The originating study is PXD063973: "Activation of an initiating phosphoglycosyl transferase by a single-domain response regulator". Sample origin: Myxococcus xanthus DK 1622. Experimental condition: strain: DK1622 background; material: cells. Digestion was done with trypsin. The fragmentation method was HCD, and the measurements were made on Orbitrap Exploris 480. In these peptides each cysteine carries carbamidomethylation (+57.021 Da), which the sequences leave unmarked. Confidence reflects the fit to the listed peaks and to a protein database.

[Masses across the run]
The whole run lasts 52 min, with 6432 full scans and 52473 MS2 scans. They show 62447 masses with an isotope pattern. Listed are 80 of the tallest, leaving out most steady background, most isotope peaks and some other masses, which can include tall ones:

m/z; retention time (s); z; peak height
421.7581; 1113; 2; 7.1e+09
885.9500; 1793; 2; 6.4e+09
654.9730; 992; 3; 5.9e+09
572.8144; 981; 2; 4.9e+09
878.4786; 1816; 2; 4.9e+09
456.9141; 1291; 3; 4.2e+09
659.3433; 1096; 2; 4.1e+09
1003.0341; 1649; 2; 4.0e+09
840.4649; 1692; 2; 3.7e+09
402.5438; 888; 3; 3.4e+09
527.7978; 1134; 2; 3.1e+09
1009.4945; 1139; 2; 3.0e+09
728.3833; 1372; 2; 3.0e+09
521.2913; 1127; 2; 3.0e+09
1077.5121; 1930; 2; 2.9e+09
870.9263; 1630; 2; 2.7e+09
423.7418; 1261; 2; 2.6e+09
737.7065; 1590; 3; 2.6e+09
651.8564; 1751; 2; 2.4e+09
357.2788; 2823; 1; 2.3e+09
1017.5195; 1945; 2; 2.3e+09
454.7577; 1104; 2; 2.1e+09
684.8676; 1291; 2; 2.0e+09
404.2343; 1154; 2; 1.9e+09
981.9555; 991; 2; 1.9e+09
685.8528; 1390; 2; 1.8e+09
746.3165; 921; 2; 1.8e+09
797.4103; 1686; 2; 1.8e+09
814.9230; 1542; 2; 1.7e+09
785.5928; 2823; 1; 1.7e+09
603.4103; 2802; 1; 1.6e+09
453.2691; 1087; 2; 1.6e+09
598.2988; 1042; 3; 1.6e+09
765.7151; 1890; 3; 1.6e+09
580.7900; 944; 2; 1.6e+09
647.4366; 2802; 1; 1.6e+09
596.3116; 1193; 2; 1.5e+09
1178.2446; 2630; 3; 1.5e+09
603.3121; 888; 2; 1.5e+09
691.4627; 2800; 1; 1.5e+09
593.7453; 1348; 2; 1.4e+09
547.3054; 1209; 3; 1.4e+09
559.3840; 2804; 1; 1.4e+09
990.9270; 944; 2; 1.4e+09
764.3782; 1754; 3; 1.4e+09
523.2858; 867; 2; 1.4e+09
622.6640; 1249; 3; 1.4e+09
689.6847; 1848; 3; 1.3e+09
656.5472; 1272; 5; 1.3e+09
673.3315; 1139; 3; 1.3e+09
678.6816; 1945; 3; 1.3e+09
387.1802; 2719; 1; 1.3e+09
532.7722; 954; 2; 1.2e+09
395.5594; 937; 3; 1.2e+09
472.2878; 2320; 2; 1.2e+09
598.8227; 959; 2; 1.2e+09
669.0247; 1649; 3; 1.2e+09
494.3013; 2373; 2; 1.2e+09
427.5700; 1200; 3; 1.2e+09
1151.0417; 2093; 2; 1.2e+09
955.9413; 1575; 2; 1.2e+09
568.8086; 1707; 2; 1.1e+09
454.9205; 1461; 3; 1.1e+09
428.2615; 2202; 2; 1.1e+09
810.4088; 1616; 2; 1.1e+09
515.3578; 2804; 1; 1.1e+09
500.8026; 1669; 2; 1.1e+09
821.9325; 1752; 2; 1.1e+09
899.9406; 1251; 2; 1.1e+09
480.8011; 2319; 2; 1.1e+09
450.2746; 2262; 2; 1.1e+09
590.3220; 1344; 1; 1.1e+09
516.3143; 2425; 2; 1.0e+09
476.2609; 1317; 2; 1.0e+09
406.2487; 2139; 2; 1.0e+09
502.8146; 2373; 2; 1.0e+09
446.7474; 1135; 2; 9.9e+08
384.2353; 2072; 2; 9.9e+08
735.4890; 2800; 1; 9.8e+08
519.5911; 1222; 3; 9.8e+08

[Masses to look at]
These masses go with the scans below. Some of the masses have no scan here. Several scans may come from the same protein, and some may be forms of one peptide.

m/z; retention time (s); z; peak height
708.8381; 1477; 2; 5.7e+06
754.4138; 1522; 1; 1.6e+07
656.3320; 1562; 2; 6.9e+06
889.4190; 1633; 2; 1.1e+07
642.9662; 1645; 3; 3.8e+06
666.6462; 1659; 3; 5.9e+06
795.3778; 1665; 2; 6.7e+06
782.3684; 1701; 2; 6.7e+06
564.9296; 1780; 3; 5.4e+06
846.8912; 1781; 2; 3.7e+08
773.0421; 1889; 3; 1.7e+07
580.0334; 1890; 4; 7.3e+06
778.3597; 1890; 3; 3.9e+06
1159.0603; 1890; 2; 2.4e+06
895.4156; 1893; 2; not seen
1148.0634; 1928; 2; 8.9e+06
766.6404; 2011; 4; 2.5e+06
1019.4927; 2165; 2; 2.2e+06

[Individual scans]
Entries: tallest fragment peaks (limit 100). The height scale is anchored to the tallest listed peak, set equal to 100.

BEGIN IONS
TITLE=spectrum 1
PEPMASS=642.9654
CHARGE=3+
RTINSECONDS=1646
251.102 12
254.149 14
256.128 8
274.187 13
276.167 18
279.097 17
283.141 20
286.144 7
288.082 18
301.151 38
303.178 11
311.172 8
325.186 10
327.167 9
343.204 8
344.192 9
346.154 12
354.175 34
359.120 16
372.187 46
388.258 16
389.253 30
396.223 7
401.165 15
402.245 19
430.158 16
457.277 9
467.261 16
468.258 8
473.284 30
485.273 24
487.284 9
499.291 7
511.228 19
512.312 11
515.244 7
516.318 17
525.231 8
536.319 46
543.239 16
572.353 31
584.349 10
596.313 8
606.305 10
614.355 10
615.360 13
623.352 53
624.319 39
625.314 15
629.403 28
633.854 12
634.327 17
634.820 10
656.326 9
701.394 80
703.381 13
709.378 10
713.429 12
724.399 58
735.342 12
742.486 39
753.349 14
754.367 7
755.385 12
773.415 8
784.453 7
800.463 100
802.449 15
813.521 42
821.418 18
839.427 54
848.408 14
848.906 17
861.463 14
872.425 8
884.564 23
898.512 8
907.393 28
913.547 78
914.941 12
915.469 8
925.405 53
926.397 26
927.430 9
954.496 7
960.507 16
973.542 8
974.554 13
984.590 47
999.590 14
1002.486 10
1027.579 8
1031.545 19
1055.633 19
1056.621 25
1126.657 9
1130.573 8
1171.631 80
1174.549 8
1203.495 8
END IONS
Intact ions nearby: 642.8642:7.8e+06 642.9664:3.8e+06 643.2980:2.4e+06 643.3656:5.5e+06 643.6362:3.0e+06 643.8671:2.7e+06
Top candidate: HPEFIEGDYDTSFLTR
Reliability: 0.99
Alternative assignments: n/a
From: Propionyl-CoA carboxylase, alpha subunit (pccA, Q1DDA2)
Peak identities:
* 276.17 = y2
* 346.15 = b3-H2O
* 389.25 = y3
* 511.23 = b4
* 536.32 = y4
* 606.31 = b5-H2O
* 623.35 = y5
* 624.32 = b5
* 724.40 = y6
* 735.34 = b6-H2O
* 821.42 = y7-H2O
* 839.43 = y7
* 907.39 = b8-H2O
* 925.41 = b8
* 1002.49 = y8
* 1203.50 = b10

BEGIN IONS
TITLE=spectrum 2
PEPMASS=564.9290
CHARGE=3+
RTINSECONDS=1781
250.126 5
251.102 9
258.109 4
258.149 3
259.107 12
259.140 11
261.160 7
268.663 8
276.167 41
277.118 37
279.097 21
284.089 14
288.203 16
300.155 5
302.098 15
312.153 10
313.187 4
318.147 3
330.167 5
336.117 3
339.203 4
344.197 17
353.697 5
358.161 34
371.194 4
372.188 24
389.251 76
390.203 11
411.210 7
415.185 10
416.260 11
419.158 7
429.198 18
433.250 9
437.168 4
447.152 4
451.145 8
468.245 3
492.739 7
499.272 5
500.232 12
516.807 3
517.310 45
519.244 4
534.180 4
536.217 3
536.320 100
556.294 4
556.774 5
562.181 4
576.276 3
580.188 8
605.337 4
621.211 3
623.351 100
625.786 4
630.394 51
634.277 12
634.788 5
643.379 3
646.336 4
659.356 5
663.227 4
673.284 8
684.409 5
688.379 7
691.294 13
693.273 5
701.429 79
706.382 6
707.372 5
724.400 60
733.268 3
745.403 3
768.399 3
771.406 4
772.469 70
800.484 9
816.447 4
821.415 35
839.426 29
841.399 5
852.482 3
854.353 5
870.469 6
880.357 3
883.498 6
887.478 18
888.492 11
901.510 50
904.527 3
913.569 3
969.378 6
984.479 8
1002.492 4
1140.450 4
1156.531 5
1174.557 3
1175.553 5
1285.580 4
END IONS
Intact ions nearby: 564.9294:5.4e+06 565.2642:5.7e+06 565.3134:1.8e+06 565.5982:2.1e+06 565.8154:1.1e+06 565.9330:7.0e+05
Against scan 1, this peptide measures about 234.11 Da lighter. The peaks in common include that scan's y2, y3, y4, y5, y6, y7 and y8. Moved by the same mass: that scan's b4 to 277.12 (b2 here), b5 to 390.20 (b3 here), b8 to 691.29 (b6 here), b10 to 969.38 (b8 here).
Top candidate: EFIEGDYDTSFLTR
Reliability: 0.99
Alternative assignments: n/a
From: Propionyl-CoA carboxylase, alpha subunit (pccA, Q1DDA2)
Peak identities:
* 251.10 = int. DY-CO
* 259.11 = b2-H2O
* 259.14 = y2-NH3
* 261.16 = int. FI
* 268.66 = y4²⁺
* 276.17 = y2
* 277.12 = b2
* 279.10 = int. DY
* 284.09 = int. EGD-H2O
* 300.16 = int. IEG
* 302.10 = int. EGD
* 336.12 = int. GDY
* 353.70 = y6-H2O²⁺
* 372.19 = b3-H2O
* 389.25 = y3
* 390.20 = b3
* 411.21 = y7-H2O²⁺
* 415.19 = int. IEGD
* 451.15 = int. GDYD
* 492.74 = y8-H2O²⁺
* 519.24 = b4
* 536.32 = y4
* 605.34 = y5-H2O
* 623.35 = y5
* 673.28 = b6-H2O
* 691.29 = b6
* 706.38 = y6-H2O
* 707.37 = y6-NH3
* 724.40 = y6
* 821.42 = y7-H2O
* 839.43 = y7
* 854.35 = b7
* 969.38 = b8
* 984.48 = y8-H2O
* 1002.49 = y8
* 1156.53 = y10-H2O
* 1285.58 = y11-H2O

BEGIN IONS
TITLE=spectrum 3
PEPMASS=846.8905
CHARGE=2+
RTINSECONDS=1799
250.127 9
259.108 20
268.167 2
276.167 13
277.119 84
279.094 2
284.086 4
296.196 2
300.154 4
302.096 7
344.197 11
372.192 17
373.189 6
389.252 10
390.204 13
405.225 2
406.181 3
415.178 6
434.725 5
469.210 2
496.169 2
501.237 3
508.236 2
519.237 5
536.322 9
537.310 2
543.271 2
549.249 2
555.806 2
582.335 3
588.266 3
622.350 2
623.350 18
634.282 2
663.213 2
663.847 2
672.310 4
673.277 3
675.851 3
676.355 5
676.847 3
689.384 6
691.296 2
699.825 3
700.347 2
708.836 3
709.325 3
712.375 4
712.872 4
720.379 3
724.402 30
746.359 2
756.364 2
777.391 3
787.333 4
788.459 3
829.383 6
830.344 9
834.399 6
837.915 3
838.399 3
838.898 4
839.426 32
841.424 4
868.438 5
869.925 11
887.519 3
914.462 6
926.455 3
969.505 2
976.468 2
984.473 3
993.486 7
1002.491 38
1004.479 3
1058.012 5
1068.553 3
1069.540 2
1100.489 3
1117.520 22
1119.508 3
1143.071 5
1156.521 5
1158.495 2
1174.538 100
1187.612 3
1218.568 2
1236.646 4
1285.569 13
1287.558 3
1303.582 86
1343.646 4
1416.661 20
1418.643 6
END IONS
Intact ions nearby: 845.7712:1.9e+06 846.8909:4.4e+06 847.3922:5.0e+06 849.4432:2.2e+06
Same neutral mass as scan 2, at another charge and at about the same time. Recurring here: that scan's b6, y2, y3, y4, y5, y6, y7 and y8.
Top candidate: EFIEGDYDTSFLTR
Reliability: 0.99
Alternative assignments: n/a
From: Propionyl-CoA carboxylase, alpha subunit (pccA, Q1DDA2)
Peak identities:
* 259.11 = b2-H2O
* 276.17 = y2
* 277.12 = b2
* 300.15 = int. IEG
* 372.19 = b3-H2O
* 389.25 = y3
* 390.20 = b3
* 501.24 = b4-H2O
* 536.32 = y4
* 623.35 = y5
* 673.28 = b6-H2O
* 691.30 = b6
* 699.83 = y12-H2O²⁺
* 708.84 = y12²⁺
* 724.40 = y6
* 839.43 = y7
* 984.47 = y8-H2O
* 1002.49 = y8
* 1100.49 = y9-NH3
* 1117.52 = y9
* 1156.52 = y10-H2O
* 1174.54 = y10
* 1285.57 = y11-H2O
* 1303.58 = y11
* 1416.66 = y12

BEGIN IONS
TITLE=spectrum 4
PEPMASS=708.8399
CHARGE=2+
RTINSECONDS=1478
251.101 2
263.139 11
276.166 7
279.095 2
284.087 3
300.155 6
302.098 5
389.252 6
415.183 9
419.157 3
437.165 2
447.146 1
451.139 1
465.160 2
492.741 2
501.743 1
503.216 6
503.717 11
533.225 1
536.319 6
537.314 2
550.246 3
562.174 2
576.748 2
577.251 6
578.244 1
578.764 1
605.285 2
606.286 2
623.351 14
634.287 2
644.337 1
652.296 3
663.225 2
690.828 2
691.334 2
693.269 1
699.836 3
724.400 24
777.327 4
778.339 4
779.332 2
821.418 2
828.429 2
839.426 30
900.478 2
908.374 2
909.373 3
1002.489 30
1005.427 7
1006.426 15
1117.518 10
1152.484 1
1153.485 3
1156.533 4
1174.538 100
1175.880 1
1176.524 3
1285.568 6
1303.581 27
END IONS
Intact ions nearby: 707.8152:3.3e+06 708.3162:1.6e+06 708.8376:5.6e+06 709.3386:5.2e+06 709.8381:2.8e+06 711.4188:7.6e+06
Against scan 2, this peptide measures about 276.10 Da lighter. Recurring here: scan 2's y2, y3, y4, y5, y6, y7 and y8. Shifted by that mass: that scan's b6 to 415.18 (b4 here), b7 to 578.24 (b5 here), b8 to 693.27 (b6 here).
Top candidate: IEGDYDTSFLTR
Reliability: 0.90
Alternative assignments: n/a
From: Propionyl-CoA carboxylase, alpha subunit (pccA, Q1DDA2)
Peak identities:
* 276.17 = y2
* 284.09 = int. EGD-H2O
* 300.16 = b3
* 302.10 = int. EGD
* 389.25 = y3
* 415.18 = b4
* 465.16 = int. EGDY
* 492.74 = y8-H2O²⁺
* 501.74 = y8²⁺
* 536.32 = y4
* 578.24 = b5
* 578.76 = y10-H2O²⁺
* 623.35 = y5
* 652.30 = y11²⁺
* 693.27 = b6
* 699.84 = precursor-H2O²⁺
* 724.40 = y6
* 821.42 = y7-H2O
* 839.43 = y7
* 1002.49 = y8
* 1117.52 = y9
* 1156.53 = y10-H2O
* 1174.54 = y10
* 1285.57 = y11-H2O
* 1303.58 = y11

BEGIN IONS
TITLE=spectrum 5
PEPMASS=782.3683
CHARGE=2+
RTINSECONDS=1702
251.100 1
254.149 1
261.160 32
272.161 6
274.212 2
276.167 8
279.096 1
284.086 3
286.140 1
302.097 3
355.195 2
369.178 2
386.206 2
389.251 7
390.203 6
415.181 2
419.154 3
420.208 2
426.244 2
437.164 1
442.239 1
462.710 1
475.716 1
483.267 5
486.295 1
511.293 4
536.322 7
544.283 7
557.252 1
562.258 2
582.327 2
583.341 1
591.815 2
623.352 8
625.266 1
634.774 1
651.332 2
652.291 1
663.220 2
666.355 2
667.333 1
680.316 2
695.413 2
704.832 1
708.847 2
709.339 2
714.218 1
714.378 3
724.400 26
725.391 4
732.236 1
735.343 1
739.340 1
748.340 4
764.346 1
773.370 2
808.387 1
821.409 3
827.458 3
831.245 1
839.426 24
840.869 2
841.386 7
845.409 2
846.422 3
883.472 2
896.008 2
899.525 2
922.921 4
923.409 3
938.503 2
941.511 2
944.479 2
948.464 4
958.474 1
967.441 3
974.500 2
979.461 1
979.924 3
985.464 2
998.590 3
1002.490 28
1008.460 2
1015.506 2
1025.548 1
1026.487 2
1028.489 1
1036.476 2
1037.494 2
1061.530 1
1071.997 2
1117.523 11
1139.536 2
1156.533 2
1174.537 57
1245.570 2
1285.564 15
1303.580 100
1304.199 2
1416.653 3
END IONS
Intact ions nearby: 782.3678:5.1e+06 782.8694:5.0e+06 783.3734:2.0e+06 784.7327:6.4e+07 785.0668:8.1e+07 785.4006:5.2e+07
Compared with scan 2, the neutral mass is about 129.04 Da lighter. Recurring here: that scan's y2, y3, y4, y5, y6, y7 and y8. Moved by the same mass: scan 2's b3 to 261.16 (b2 here), b4 to 390.20 (b3 here).
Top candidate: FIEGDYDTSFLTR
Reliability: 0.99
Alternative assignments: n/a
From: Propionyl-CoA carboxylase, alpha subunit (pccA, Q1DDA2)
Peak identities:
* 261.16 = b2
* 276.17 = y2
* 279.10 = int. DY
* 284.09 = int. EGD-H2O
* 302.10 = int. EGD
* 389.25 = y3
* 390.20 = b3
* 415.18 = int. IEGD
* 536.32 = y4
* 623.35 = y5
* 652.29 = y11²⁺
* 724.40 = y6
* 773.37 = precursor-H2O²⁺
* 821.41 = y7-H2O
* 839.43 = y7
* 985.46 = y8-NH3
* 1002.49 = y8
* 1117.52 = y9
* 1156.53 = y10-H2O
* 1174.54 = y10
* 1285.56 = y11-H2O
* 1303.58 = y11
* 1416.65 = y12

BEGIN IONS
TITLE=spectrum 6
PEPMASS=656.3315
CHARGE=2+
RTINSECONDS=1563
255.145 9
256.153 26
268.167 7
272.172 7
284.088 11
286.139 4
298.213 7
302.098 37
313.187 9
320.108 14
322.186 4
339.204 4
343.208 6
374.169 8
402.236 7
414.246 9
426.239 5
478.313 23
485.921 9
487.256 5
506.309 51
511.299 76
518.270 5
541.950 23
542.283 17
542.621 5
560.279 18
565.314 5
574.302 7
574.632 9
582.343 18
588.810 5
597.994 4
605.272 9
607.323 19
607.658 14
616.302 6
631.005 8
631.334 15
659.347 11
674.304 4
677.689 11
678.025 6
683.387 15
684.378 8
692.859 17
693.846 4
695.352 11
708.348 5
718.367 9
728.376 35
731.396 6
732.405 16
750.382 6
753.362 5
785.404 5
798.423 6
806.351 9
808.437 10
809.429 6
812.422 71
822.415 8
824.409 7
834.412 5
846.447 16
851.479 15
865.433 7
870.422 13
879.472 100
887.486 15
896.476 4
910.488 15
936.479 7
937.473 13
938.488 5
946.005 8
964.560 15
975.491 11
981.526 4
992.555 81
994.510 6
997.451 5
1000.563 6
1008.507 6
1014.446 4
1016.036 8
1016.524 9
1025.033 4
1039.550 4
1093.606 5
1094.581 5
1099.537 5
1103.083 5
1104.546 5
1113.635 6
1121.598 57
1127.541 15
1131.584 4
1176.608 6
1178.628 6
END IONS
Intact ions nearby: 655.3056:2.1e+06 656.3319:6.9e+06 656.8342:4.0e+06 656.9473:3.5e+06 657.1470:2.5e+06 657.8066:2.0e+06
Top candidate: AILAHPEFIEGD
Reliability: 0.99
Alternative assignments: n/a
From: Propionyl-CoA carboxylase, alpha subunit (pccA, Q1DDA2)
Peak identities:
* 298.21 = b3
* 302.10 = y3-H2O
* 320.11 = y3
* 322.19 = int. LAH
* 374.17 = int. PEF
* 478.31 = a5
* 487.26 = int. PEFI
* 506.31 = b5
* 732.41 = b7
* 806.35 = y7
* 851.48 = a8
* 879.47 = b8
* 964.56 = a9
* 992.56 = b9
* 1014.45 = y9
* 1093.61 = a10
* 1121.60 = b10
* 1127.54 = y10
* 1178.63 = b11

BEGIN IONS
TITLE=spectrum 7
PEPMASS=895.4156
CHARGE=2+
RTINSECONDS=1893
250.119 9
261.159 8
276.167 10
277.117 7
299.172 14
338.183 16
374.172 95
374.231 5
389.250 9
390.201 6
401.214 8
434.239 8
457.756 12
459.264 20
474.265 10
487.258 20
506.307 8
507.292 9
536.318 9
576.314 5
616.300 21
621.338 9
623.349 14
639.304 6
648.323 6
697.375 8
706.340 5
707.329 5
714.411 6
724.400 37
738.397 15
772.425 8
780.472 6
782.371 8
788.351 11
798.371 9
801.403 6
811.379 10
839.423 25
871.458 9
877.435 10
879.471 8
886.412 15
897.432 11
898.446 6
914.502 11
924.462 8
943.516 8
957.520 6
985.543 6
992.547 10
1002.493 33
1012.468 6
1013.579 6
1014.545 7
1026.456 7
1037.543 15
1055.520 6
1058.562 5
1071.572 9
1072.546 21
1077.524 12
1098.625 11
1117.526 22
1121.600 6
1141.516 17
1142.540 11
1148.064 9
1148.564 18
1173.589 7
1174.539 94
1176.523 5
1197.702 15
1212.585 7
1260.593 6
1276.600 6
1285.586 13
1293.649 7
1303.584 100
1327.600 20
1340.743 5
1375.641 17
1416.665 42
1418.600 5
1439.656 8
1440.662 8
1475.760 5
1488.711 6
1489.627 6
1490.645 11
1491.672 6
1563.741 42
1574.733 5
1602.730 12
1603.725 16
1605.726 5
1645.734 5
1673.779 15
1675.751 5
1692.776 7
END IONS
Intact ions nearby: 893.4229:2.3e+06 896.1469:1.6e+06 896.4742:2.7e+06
Against scan 3, the neutral mass is about 97.05 Da heavier. The peaks in common include scan 3's y5, y6, y7, y8, y9, y10, y11 and y12. Shifted by that mass: scan 3's b2 to 374.17 (b3 here), b3 to 487.26 (b4 here), b6 to 788.35 (b7 here).
Top candidate: PEFIEGDYDTSFLTR
Reliability: 0.99
Alternative assignments: n/a
From: Propionyl-CoA carboxylase, alpha subunit (pccA, Q1DDA2)
Peak identities:
* 261.16 = int. FI
* 276.17 = y2
* 277.12 = int. EF
* 374.17 = b3
* 389.25 = y3
* 390.20 = int. EFI
* 459.26 = a4
* 487.26 = b4
* 536.32 = y4
* 616.30 = b5
* 623.35 = y5
* 724.40 = y6
* 782.37 = y13²⁺
* 788.35 = b7
* 839.42 = y7
* 886.41 = precursor-H2O²⁺
* 1002.49 = y8
* 1117.53 = y9
* 1174.54 = y10
* 1285.59 = y11-H2O
* 1303.58 = y11
* 1416.67 = y12
* 1563.74 = y13
* 1675.75 = y14-NH3
* 1692.78 = y14

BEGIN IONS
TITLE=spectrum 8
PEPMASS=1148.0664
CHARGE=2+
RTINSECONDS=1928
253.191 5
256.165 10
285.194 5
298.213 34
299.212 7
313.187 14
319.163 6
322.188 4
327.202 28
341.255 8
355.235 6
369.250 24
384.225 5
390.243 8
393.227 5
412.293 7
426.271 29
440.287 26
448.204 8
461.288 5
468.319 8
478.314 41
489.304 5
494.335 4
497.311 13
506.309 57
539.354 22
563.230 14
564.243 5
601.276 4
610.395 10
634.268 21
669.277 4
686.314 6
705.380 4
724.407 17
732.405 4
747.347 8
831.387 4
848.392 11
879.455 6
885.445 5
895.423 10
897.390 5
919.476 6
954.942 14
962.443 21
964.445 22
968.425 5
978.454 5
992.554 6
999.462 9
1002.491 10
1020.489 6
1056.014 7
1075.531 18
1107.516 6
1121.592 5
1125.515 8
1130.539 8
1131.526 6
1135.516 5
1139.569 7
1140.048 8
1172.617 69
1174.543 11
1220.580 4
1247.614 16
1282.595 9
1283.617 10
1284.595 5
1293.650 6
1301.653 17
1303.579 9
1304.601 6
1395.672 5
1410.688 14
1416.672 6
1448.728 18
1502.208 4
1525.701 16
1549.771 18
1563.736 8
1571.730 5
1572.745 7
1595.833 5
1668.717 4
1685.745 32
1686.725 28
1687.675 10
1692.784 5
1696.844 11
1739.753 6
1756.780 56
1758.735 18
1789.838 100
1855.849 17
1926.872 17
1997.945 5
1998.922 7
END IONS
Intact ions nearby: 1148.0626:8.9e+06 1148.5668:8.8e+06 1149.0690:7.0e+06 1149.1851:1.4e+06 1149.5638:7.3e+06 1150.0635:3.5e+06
Against scan 1, the neutral mass is about 368.24 Da heavier. The peaks in common include scan 1's y6 and y8. Moved by the same mass: that scan's b4 to 879.46 (b8 here), b5 to 992.55 (b9 here), b8 to 1293.65 (b12 here), b10 to 1571.73 (b14 here).
Top candidate: AILAHPEFIEGDYDTSFLTR
Reliability: 0.99
Alternative assignments: n/a
From: Propionyl-CoA carboxylase, alpha subunit (pccA, Q1DDA2)
Peak identities:
* 298.21 = b3
* 322.19 = int. LAH
* 341.26 = a4
* 369.25 = b4
* 478.31 = a5
* 506.31 = b5
* 724.41 = y6
* 732.41 = b7
* 879.46 = b8
* 895.42 = y15²⁺
* 954.94 = y16-H2O²⁺
* 992.55 = b9
* 999.46 = y17²⁺
* 1002.49 = y8
* 1056.01 = y18²⁺
* 1121.59 = b10
* 1139.57 = precursor-NH3²⁺
* 1174.54 = y10
* 1293.65 = b12
* 1303.58 = y11
* 1416.67 = y12
* 1563.74 = y13
* 1571.73 = b14
* 1572.75 = b14 M+1
* 1692.78 = y14
* 1789.84 = y15
* 1926.87 = y16
* 1997.95 = y17

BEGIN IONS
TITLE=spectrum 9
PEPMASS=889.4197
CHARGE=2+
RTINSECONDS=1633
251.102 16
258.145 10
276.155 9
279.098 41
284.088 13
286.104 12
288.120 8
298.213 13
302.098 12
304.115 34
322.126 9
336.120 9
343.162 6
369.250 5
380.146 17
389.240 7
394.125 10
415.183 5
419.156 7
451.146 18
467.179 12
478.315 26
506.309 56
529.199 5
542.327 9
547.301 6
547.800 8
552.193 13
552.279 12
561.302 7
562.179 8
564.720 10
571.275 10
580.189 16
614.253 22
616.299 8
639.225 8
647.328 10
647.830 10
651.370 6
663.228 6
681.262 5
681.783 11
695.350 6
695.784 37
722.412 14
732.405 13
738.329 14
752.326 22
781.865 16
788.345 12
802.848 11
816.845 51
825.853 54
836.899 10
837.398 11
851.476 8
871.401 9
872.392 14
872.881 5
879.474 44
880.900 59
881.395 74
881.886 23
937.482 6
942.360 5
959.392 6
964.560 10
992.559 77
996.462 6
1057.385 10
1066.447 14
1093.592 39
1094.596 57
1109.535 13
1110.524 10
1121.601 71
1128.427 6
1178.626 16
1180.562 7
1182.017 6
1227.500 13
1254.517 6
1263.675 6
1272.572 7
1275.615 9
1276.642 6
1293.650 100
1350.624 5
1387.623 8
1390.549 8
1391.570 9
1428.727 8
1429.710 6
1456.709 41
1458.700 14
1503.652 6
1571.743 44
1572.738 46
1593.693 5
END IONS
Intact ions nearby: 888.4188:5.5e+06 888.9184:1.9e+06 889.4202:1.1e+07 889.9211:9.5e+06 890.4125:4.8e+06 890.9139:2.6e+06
Against scan 6, this peptide measures about 466.18 Da heavier. Shared peaks include scan 6's b3, b5, b7, b8, b9, b10 and b11.
Top candidate: AILAHPEFIEGDYDTS
Reliability: 0.99
Alternative assignments: n/a
From: Propionyl-CoA carboxylase, alpha subunit (pccA, Q1DDA2)
Peak identities:
* 284.09 = int. EGD-H2O
* 298.21 = b3
* 302.10 = int. EGD
* 304.12 = y3-H2O
* 322.13 = y3
* 336.12 = int. GDY
* 369.25 = b4
* 380.15 = int. YDT
* 394.13 = int. DYD
* 415.18 = int. IEGD
* 451.15 = int. GDYD
* 467.18 = y4-H2O
* 478.32 = a5
* 506.31 = b5
* 561.30 = b10²⁺
* 616.30 = int. PEFIE
* 639.23 = y6-H2O
* 647.33 = b12²⁺
* 647.83 = b12²⁺ M+1
* 732.41 = b7
* 788.35 = y14-H2O²⁺
* 836.90 = b15²⁺
* 837.40 = b15²⁺ M+1
* 851.48 = a8
* 879.47 = b8
* 880.90 = precursor-NH3²⁺
* 881.40 = precursor-NH3²⁺ M+1
* 964.56 = a9
* 992.56 = b9
* 1121.60 = b10
* 1178.63 = b11
* 1254.52 = y11-H2O
* 1293.65 = b12
* 1391.57 = y12-H2O
* 1428.73 = a13
* 1456.71 = b13
* 1571.74 = b14
* 1572.74 = b14 M+1

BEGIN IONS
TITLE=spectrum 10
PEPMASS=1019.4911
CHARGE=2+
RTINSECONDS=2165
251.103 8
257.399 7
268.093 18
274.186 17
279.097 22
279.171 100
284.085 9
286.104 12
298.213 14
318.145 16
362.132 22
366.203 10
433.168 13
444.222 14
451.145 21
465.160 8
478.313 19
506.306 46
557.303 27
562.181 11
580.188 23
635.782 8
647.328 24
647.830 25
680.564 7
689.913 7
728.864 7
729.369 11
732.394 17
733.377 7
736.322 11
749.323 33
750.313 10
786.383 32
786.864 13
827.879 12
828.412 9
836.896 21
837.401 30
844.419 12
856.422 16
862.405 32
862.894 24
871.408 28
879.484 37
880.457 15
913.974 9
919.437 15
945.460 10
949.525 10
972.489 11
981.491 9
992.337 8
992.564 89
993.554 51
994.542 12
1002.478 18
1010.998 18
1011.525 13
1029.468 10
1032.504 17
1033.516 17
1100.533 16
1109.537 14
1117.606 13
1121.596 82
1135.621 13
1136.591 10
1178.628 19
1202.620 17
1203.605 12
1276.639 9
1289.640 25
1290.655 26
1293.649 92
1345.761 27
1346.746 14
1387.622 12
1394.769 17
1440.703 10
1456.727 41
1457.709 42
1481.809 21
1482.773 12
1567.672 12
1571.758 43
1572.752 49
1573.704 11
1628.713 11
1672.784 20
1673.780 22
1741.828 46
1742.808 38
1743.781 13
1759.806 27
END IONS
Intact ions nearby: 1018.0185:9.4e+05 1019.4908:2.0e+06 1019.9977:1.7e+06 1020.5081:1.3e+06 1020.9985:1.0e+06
Compared with scan 8, this peptide measures about 257.15 Da lighter. Shared peaks include that scan's b3, b5, b7, b9, b10, b12 and b14.
Top candidate: AILAHPEFIEGDYDTSFL
Reliability: 0.99
Alternative assignments: n/a
From: Propionyl-CoA carboxylase, alpha subunit (pccA, Q1DDA2)
Peak identities:
* 251.10 = int. DY-CO
* 279.10 = int. DY
* 279.17 = y2
* 298.21 = b3
* 366.20 = y3
* 451.15 = int. GDYD
* 465.16 = int. EGDY
* 478.31 = a5
* 506.31 = b5
* 647.33 = b12²⁺
* 647.83 = b12²⁺ M+1
* 728.86 = b13²⁺
* 729.37 = b13²⁺ M+1
* 732.39 = b7
* 786.38 = b14²⁺
* 827.88 = b15-H2O²⁺
* 836.90 = b15²⁺
* 837.40 = b15²⁺ M+1
* 871.41 = b16-H2O²⁺
* 879.48 = b8
* 992.56 = b9
* 1011.00 = precursor-NH3²⁺
* 1121.60 = b10
* 1178.63 = b11
* 1293.65 = b12
* 1456.73 = b13
* 1571.76 = b14
* 1572.75 = b14 M+1
* 1672.78 = b15
* 1673.78 = b15 M+1
* 1741.83 = b16-H2O
* 1759.81 = b16

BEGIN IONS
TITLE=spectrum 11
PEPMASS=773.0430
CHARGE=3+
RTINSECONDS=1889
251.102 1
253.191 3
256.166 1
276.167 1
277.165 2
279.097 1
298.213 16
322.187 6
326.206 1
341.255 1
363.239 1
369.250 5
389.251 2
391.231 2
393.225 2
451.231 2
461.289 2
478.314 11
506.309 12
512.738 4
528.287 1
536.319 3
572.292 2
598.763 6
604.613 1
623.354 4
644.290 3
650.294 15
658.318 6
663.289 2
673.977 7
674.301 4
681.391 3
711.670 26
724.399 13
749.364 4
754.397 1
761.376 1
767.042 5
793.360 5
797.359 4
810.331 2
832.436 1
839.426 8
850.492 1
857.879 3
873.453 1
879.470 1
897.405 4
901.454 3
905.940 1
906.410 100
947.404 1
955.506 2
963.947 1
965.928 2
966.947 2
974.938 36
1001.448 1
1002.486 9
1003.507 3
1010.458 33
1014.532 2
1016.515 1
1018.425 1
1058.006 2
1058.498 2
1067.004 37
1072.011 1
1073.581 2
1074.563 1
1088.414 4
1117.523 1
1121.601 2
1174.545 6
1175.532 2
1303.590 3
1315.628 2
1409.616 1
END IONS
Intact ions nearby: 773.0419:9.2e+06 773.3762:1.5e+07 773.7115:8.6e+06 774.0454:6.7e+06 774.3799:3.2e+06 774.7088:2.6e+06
Compared with scan 8, this peptide measures about 21.99 Da heavier. The peaks in common include that scan's b3, b4, b5, y6, y8, y10 and y11. Moved by the same mass, divided by the ion's charge: that scan's b8 to 901.45, b9 to 1014.53, b12 to 1315.63, y15²⁺ to 906.41, y17²⁺ to 1010.46.
Top candidate: AILAHPEFIEGDYDTSFLTR, carrying a sodium ion in place of a proton (+21.982 Da) at an undetermined site
Reliability: 0.90
Alternative assignments: n/a
From: Propionyl-CoA carboxylase, alpha subunit (pccA, Q1DDA2)
Peak identities:
* 251.10 = int. DY-CO
* 276.17 = y2
* 279.10 = int. DY
* 298.21 = b3
* 322.19 = int. LAH
* 341.26 = a4
* 369.25 = b4
* 389.25 = y3
* 451.23 = b8²⁺
* 478.31 = a5
* 506.31 = b5
* 536.32 = y4
* 572.29 = b10²⁺
* 623.35 = y5
* 658.32 = b12²⁺
* 673.98 = y17³⁺
* 711.67 = y18³⁺
* 724.40 = y6
* 749.36 = y19³⁺
* 767.04 = precursor-H2O³⁺
* 797.36 = b14²⁺
* 839.43 = y7
* 857.88 = y14²⁺
* 897.41 = y15-H2O²⁺
* 901.45 = b8
* 906.41 = y15²⁺
* 965.93 = y16-H2O²⁺
* 974.94 = y16²⁺
* 1001.45 = y17-H2O²⁺
* 1002.49 = y8
* 1010.46 = y17²⁺
* 1014.53 = b9
* 1067.00 = y18²⁺
* 1072.01 = b19²⁺
* 1117.52 = y9
* 1174.55 = y10
* 1303.59 = y11
* 1315.63 = b12

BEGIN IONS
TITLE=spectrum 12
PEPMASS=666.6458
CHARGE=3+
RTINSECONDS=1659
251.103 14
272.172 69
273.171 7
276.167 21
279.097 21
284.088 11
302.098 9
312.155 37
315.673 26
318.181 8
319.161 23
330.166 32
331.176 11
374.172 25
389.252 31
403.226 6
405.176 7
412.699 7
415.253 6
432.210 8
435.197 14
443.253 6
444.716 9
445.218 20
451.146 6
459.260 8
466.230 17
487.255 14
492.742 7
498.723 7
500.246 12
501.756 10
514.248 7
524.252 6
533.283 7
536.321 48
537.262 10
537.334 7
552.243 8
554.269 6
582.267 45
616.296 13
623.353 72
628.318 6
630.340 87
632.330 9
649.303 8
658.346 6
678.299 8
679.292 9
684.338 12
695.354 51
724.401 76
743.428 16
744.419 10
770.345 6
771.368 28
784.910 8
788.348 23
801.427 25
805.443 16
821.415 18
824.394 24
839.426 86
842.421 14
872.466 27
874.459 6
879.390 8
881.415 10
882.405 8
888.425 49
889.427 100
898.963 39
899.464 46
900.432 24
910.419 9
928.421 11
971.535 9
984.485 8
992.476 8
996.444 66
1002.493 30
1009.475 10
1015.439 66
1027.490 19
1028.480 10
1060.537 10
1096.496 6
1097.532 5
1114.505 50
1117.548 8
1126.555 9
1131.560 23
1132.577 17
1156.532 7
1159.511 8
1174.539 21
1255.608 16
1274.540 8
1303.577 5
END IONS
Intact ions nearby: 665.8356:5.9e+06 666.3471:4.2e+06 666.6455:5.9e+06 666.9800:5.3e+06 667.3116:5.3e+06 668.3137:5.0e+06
Compared with scan 1, this peptide measures about 71.04 Da heavier. The peaks in common include that scan's y2, y3, y4, y5, y6, y7 and y8. Moved by the same mass: scan 1's b4 to 582.27 (b5 here), b5 to 695.35 (b6 here), b8 to 996.44 (b9 here), b10 to 1274.54 (b11 here).
Top candidate: AHPEFIEGDYDTSFLTR
Reliability: 0.99
Alternative assignments: n/a
From: Propionyl-CoA carboxylase, alpha subunit (pccA, Q1DDA2)
Peak identities:
* 276.17 = y2
* 284.09 = int. EGD-H2O
* 302.10 = int. EGD
* 374.17 = int. PEF
* 389.25 = y3
* 412.70 = b7²⁺
* 432.21 = b8-H2O²⁺
* 435.20 = b4
* 451.15 = int. GDYD
* 487.26 = int. PEFI
* 492.74 = y8-H2O²⁺
* 498.72 = b9²⁺
* 501.76 = y8²⁺
* 536.32 = y4
* 582.27 = b5
* 616.30 = int. PEFIE
* 623.35 = y5
* 679.29 = b12-H2O²⁺
* 695.35 = b6
* 724.40 = y6
* 821.42 = y7-H2O
* 824.39 = b7
* 839.43 = y7
* 881.42 = b8
* 984.49 = y8-H2O
* 996.44 = b9
* 1002.49 = y8
* 1156.53 = y10-H2O
* 1159.51 = b10
* 1174.54 = y10
* 1274.54 = b11
* 1303.58 = y11

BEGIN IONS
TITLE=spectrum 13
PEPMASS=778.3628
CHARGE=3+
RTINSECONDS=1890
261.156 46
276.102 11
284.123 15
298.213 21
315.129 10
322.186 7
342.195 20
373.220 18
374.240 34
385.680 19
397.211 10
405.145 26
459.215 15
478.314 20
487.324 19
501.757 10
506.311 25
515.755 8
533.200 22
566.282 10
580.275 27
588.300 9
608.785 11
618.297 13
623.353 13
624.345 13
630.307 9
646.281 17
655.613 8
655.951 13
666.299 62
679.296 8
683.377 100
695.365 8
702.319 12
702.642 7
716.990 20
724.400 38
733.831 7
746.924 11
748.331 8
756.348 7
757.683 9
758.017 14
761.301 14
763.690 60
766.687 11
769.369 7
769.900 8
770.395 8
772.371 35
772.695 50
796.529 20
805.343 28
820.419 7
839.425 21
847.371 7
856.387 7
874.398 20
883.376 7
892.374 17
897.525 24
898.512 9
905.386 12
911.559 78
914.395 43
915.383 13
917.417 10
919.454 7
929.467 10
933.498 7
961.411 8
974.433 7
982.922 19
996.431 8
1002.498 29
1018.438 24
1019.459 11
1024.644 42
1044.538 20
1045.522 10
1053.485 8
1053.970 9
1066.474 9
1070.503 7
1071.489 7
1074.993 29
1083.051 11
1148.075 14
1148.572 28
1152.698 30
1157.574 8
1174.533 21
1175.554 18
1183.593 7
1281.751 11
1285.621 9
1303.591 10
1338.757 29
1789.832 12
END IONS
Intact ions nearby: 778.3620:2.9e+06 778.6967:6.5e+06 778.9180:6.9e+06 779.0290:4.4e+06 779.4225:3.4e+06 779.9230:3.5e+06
Against scan 8, the neutral mass is about 37.95 Da heavier. The peaks in common include scan 8's b3, b5, y6, y8, y10 and y11. Shifted by that mass, divided by the ion's charge: that scan's b8 to 917.42, y15²⁺ to 914.40, y17²⁺ to 1018.44, y18²⁺ to 1074.99.
Top candidate: AILAHPEFIEGDYDTSFLTR + a calcium ion in place of two protons (+37.947 Da) (site open)
Reliability: 0.90
Alternative assignments: n/a
From: Propionyl-CoA carboxylase, alpha subunit (pccA, Q1DDA2)
Peak identities:
* 298.21 = b3
* 322.19 = int. LAH
* 385.68 = b7²⁺
* 459.22 = b8²⁺
* 478.31 = a5
* 501.76 = y8²⁺
* 506.31 = b5
* 515.76 = b9²⁺
* 580.28 = b10²⁺
* 608.79 = b11²⁺
* 623.35 = y5
* 666.30 = b12²⁺
* 679.30 = y17³⁺
* 716.99 = y18³⁺
* 724.40 = y6
* 772.37 = precursor-H2O³⁺
* 772.70 = precursor-NH3³⁺
* 805.34 = b14²⁺
* 839.43 = y7
* 905.39 = y15-H2O²⁺
* 914.40 = y15²⁺
* 917.42 = b8
* 982.92 = y16²⁺
* 1002.50 = y8
* 1018.44 = y17²⁺
* 1066.47 = y18-NH3²⁺
* 1074.99 = y18²⁺
* 1174.53 = y10
* 1303.59 = y11

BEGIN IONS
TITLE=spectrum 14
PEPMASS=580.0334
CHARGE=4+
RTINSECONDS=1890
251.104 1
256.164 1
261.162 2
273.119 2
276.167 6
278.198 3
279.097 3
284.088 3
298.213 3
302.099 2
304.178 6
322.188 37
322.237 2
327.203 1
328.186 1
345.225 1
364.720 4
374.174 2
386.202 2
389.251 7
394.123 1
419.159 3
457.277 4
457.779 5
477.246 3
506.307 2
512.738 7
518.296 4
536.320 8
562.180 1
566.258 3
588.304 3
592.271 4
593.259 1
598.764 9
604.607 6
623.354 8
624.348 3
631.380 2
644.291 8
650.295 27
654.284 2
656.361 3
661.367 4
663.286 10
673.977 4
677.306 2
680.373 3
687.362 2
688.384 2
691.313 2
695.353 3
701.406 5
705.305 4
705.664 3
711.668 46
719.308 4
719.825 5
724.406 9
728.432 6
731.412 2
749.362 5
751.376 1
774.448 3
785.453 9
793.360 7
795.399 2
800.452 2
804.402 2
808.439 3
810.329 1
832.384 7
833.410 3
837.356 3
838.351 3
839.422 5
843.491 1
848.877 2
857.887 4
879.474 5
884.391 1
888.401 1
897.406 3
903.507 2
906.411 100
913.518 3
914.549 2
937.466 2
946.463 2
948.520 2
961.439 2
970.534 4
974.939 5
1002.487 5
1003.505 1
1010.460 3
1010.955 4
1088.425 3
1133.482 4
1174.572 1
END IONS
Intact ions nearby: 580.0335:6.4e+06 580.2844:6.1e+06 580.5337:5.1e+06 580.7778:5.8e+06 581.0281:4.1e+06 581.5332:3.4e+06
Same neutral mass as scan 11, in a different charge state and at about the same time. A modification may sit on another residue here, which would move the fragments between the two sites. Recurring here: scan 11's y8, y14²⁺, y15²⁺, y16²⁺, y17²⁺, y17³⁺, y18³⁺ and y19³⁺.
Top candidate: AILAHPEFIEGDYDTSFLTR plus a sodium ion in place of a proton (+21.982 Da), site not determined
Reliability: 0.90
Alternative assignments: n/a
From: Propionyl-CoA carboxylase, alpha subunit (pccA, Q1DDA2)
Peak identities:
* 251.10 = int. YD-CO
* 261.16 = int. FI
* 276.17 = y2
* 279.10 = int. YD
* 298.21 = b3
* 322.19 = int. LAH
* 374.17 = int. PEF
* 389.25 = y3
* 506.31 = b5
* 536.32 = y4
* 598.76 = y10²⁺
* 623.35 = y5
* 650.30 = y16³⁺
* 654.28 = y11-H2O²⁺
* 663.29 = y11²⁺
* 673.98 = y17³⁺
* 711.67 = y18³⁺
* 719.83 = y12²⁺
* 724.41 = y6
* 749.36 = y19³⁺
* 793.36 = y13²⁺
* 839.42 = y7
* 848.88 = y14-H2O²⁺
* 857.89 = y14²⁺
* 879.47 = b8
* 897.41 = y15-H2O²⁺
* 906.41 = y15²⁺
* 974.94 = y16²⁺
* 1002.49 = y8
* 1010.46 = y17²⁺
* 1010.96 = y17²⁺ M+1

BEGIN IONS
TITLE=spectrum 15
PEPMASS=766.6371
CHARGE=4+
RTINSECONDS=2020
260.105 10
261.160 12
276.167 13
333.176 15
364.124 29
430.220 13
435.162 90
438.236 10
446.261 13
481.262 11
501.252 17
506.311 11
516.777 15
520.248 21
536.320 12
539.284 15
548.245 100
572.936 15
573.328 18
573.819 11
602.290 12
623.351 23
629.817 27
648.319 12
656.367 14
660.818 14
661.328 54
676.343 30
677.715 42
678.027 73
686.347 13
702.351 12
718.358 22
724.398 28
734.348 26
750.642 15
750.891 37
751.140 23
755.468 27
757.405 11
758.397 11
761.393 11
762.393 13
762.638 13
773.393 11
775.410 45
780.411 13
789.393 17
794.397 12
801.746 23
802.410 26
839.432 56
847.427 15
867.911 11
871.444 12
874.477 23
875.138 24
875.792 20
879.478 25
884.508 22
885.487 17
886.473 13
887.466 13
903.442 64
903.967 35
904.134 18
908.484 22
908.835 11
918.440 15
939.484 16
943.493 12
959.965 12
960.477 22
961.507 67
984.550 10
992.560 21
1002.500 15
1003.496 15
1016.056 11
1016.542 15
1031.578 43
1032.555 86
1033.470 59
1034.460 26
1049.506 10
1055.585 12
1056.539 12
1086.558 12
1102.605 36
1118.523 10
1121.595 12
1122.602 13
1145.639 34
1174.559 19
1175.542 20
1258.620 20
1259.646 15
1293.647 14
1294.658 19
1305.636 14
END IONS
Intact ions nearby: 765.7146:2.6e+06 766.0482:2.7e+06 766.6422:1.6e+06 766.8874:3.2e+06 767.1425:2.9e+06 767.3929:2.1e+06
Top candidate: (-17.03)-QHDALLGAEDPKLSEM(+15.99)ALLASVVHTYQK
Reliability: 0.90
Alternative assignments: n/a
From: Propionyl-CoA carboxylase, alpha subunit (pccA, Q1DDA2)
Peak identities:
* 364.12 = b3
* 435.16 = b4
* 438.24 = y3
* 481.26 = y8²⁺
* 516.78 = y9²⁺
* 539.28 = y4
* 548.25 = b5
* 573.33 = y10²⁺
* 629.82 = b12²⁺
* 656.37 = y12-H2O²⁺
* 661.33 = b6
* 676.34 = y5
* 677.72 = y18³⁺
* 686.35 = b13²⁺
* 702.35 = int. PKLSEM(+15.99)
* 718.36 = b7
* 750.64 = precursor-CH4SO⁴⁺
* 750.89 = precursor-CH4SO⁴⁺ M+1
* 751.14 = precursor-CH4SO⁴⁺ M+2
* 757.41 = y6-H2O
* 758.40 = y6-NH3
* 761.39 = a8
* 762.39 = precursor-NH3⁴⁺
* 762.64 = precursor-NH3⁴⁺ M+1
* 775.41 = y6
* 789.39 = b8
* 794.40 = b15²⁺
* 801.75 = y22³⁺
* 839.43 = y23³⁺
* 867.91 = b16²⁺
* 874.48 = y7
* 918.44 = b9
* 943.49 = y8-H2O
* 959.97 = b18²⁺
* 961.51 = y8
* 1016.06 = y18²⁺
* 1032.56 = y9
* 1033.47 = b10
* 1145.64 = y10
* 1258.62 = b12
Another precursor seems to contribute: LGMQAFEPVLIEGK (2+, m/z 766.41): y3 333.18, y4 446.26, b5 501.25, b6 648.32, y7 755.47, y8 884.51, y9 1031.58

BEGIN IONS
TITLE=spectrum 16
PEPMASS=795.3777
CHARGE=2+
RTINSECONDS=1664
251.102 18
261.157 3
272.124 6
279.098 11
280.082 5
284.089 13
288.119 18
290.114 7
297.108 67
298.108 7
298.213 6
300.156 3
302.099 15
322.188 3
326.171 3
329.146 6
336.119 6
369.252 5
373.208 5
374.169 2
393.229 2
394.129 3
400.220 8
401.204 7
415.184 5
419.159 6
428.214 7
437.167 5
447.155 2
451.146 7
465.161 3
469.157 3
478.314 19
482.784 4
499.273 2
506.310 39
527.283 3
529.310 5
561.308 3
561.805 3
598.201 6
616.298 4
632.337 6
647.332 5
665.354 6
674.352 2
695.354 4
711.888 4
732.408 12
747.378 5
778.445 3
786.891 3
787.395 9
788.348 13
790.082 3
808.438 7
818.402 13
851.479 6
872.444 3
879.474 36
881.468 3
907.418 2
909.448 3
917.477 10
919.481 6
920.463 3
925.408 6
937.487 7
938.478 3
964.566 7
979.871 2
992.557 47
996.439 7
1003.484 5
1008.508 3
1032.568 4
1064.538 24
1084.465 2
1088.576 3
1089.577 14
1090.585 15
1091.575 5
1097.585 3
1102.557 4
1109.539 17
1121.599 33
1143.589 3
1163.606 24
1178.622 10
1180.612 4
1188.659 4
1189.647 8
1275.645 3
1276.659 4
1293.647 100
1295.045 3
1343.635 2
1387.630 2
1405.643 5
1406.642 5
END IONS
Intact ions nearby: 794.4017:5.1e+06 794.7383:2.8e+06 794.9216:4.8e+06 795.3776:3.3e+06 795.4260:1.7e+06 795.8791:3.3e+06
Against scan 9, the neutral mass is about 188.08 Da lighter. Recurring here: that scan's b7, b8, b9, b10, b10²⁺, b11, b12 and b12²⁺.
Top candidate: AILAHPEFIEGDYD
Reliability: 0.99
Alternative assignments: n/a
From: Propionyl-CoA carboxylase, alpha subunit (pccA, Q1DDA2)
Peak identities:
* 279.10 = y2-H2O
* 284.09 = int. EGD-H2O
* 297.11 = y2
* 298.21 = b3
* 300.16 = int. IEG
* 302.10 = int. EGD
* 322.19 = int. LAH
* 336.12 = int. GDY
* 369.25 = b4
* 374.17 = int. PEF
* 394.13 = y3-H2O
* 415.18 = int. IEGD
* 451.15 = y4-H2O
* 465.16 = int. EGDY
* 469.16 = y4
* 478.31 = a5
* 506.31 = b5
* 561.31 = b10²⁺
* 561.81 = b10²⁺ M+1
* 598.20 = y5
* 616.30 = int. PEFIE
* 647.33 = b12²⁺
* 732.41 = b7
* 851.48 = a8
* 879.47 = b8
* 964.57 = a9
* 992.56 = b9
* 1121.60 = b10
* 1178.62 = b11
* 1275.65 = b12-H2O
* 1276.66 = b12-H2O M+1
* 1293.65 = b12
* 1387.63 = y12-H2O
* 1405.64 = y12
* 1406.64 = y12 M+1

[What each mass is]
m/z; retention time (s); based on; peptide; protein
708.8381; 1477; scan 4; IEGDYDTSFLTR; pccA
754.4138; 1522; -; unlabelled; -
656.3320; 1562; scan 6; AILAHPEFIEGD; pccA
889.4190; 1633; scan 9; AILAHPEFIEGDYDTS; pccA
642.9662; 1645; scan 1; HPEFIEGDYDTSFLTR; pccA
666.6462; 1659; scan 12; AHPEFIEGDYDTSFLTR; pccA
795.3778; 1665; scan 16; AILAHPEFIEGDYD; pccA
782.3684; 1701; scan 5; FIEGDYDTSFLTR; pccA
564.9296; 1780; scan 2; EFIEGDYDTSFLTR; pccA
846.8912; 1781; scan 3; EFIEGDYDTSFLTR; pccA
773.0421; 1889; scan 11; AILAHPEFIEGDYDTSFLTR, carrying a sodium ion in place of a proton (+21.982 Da) at an undetermined site; pccA
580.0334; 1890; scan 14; AILAHPEFIEGDYDTSFLTR with a sodium ion in place of a proton (+21.982 Da) (unlocalised); pccA
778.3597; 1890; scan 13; AILAHPEFIEGDYDTSFLTR with a calcium ion in place of two protons (+37.947 Da) (unlocalised); pccA
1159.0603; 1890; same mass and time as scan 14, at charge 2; AILAHPEFIEGDYDTSFLTR with a sodium ion in place of a proton (+21.982 Da) (unlocalised); pccA
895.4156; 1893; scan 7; PEFIEGDYDTSFLTR; pccA
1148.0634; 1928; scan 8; AILAHPEFIEGDYDTSFLTR; pccA
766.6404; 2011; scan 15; (-17.03)-QHDALLGAEDPKLSEM(+15.99)ALLASVVHTYQK; pccA
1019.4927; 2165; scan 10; AILAHPEFIEGDYDTSFL; pccA

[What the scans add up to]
- Scans 1, 2, 3, 4, 5, 6, 7, 8, 9, 10, 11, 12, 13, 14, 15 and 16: 12 peptides of Propionyl-CoA carboxylase, alpha subunit (pccA, Q1DDA2). These scans cover residues 425-472 of its 505 residues.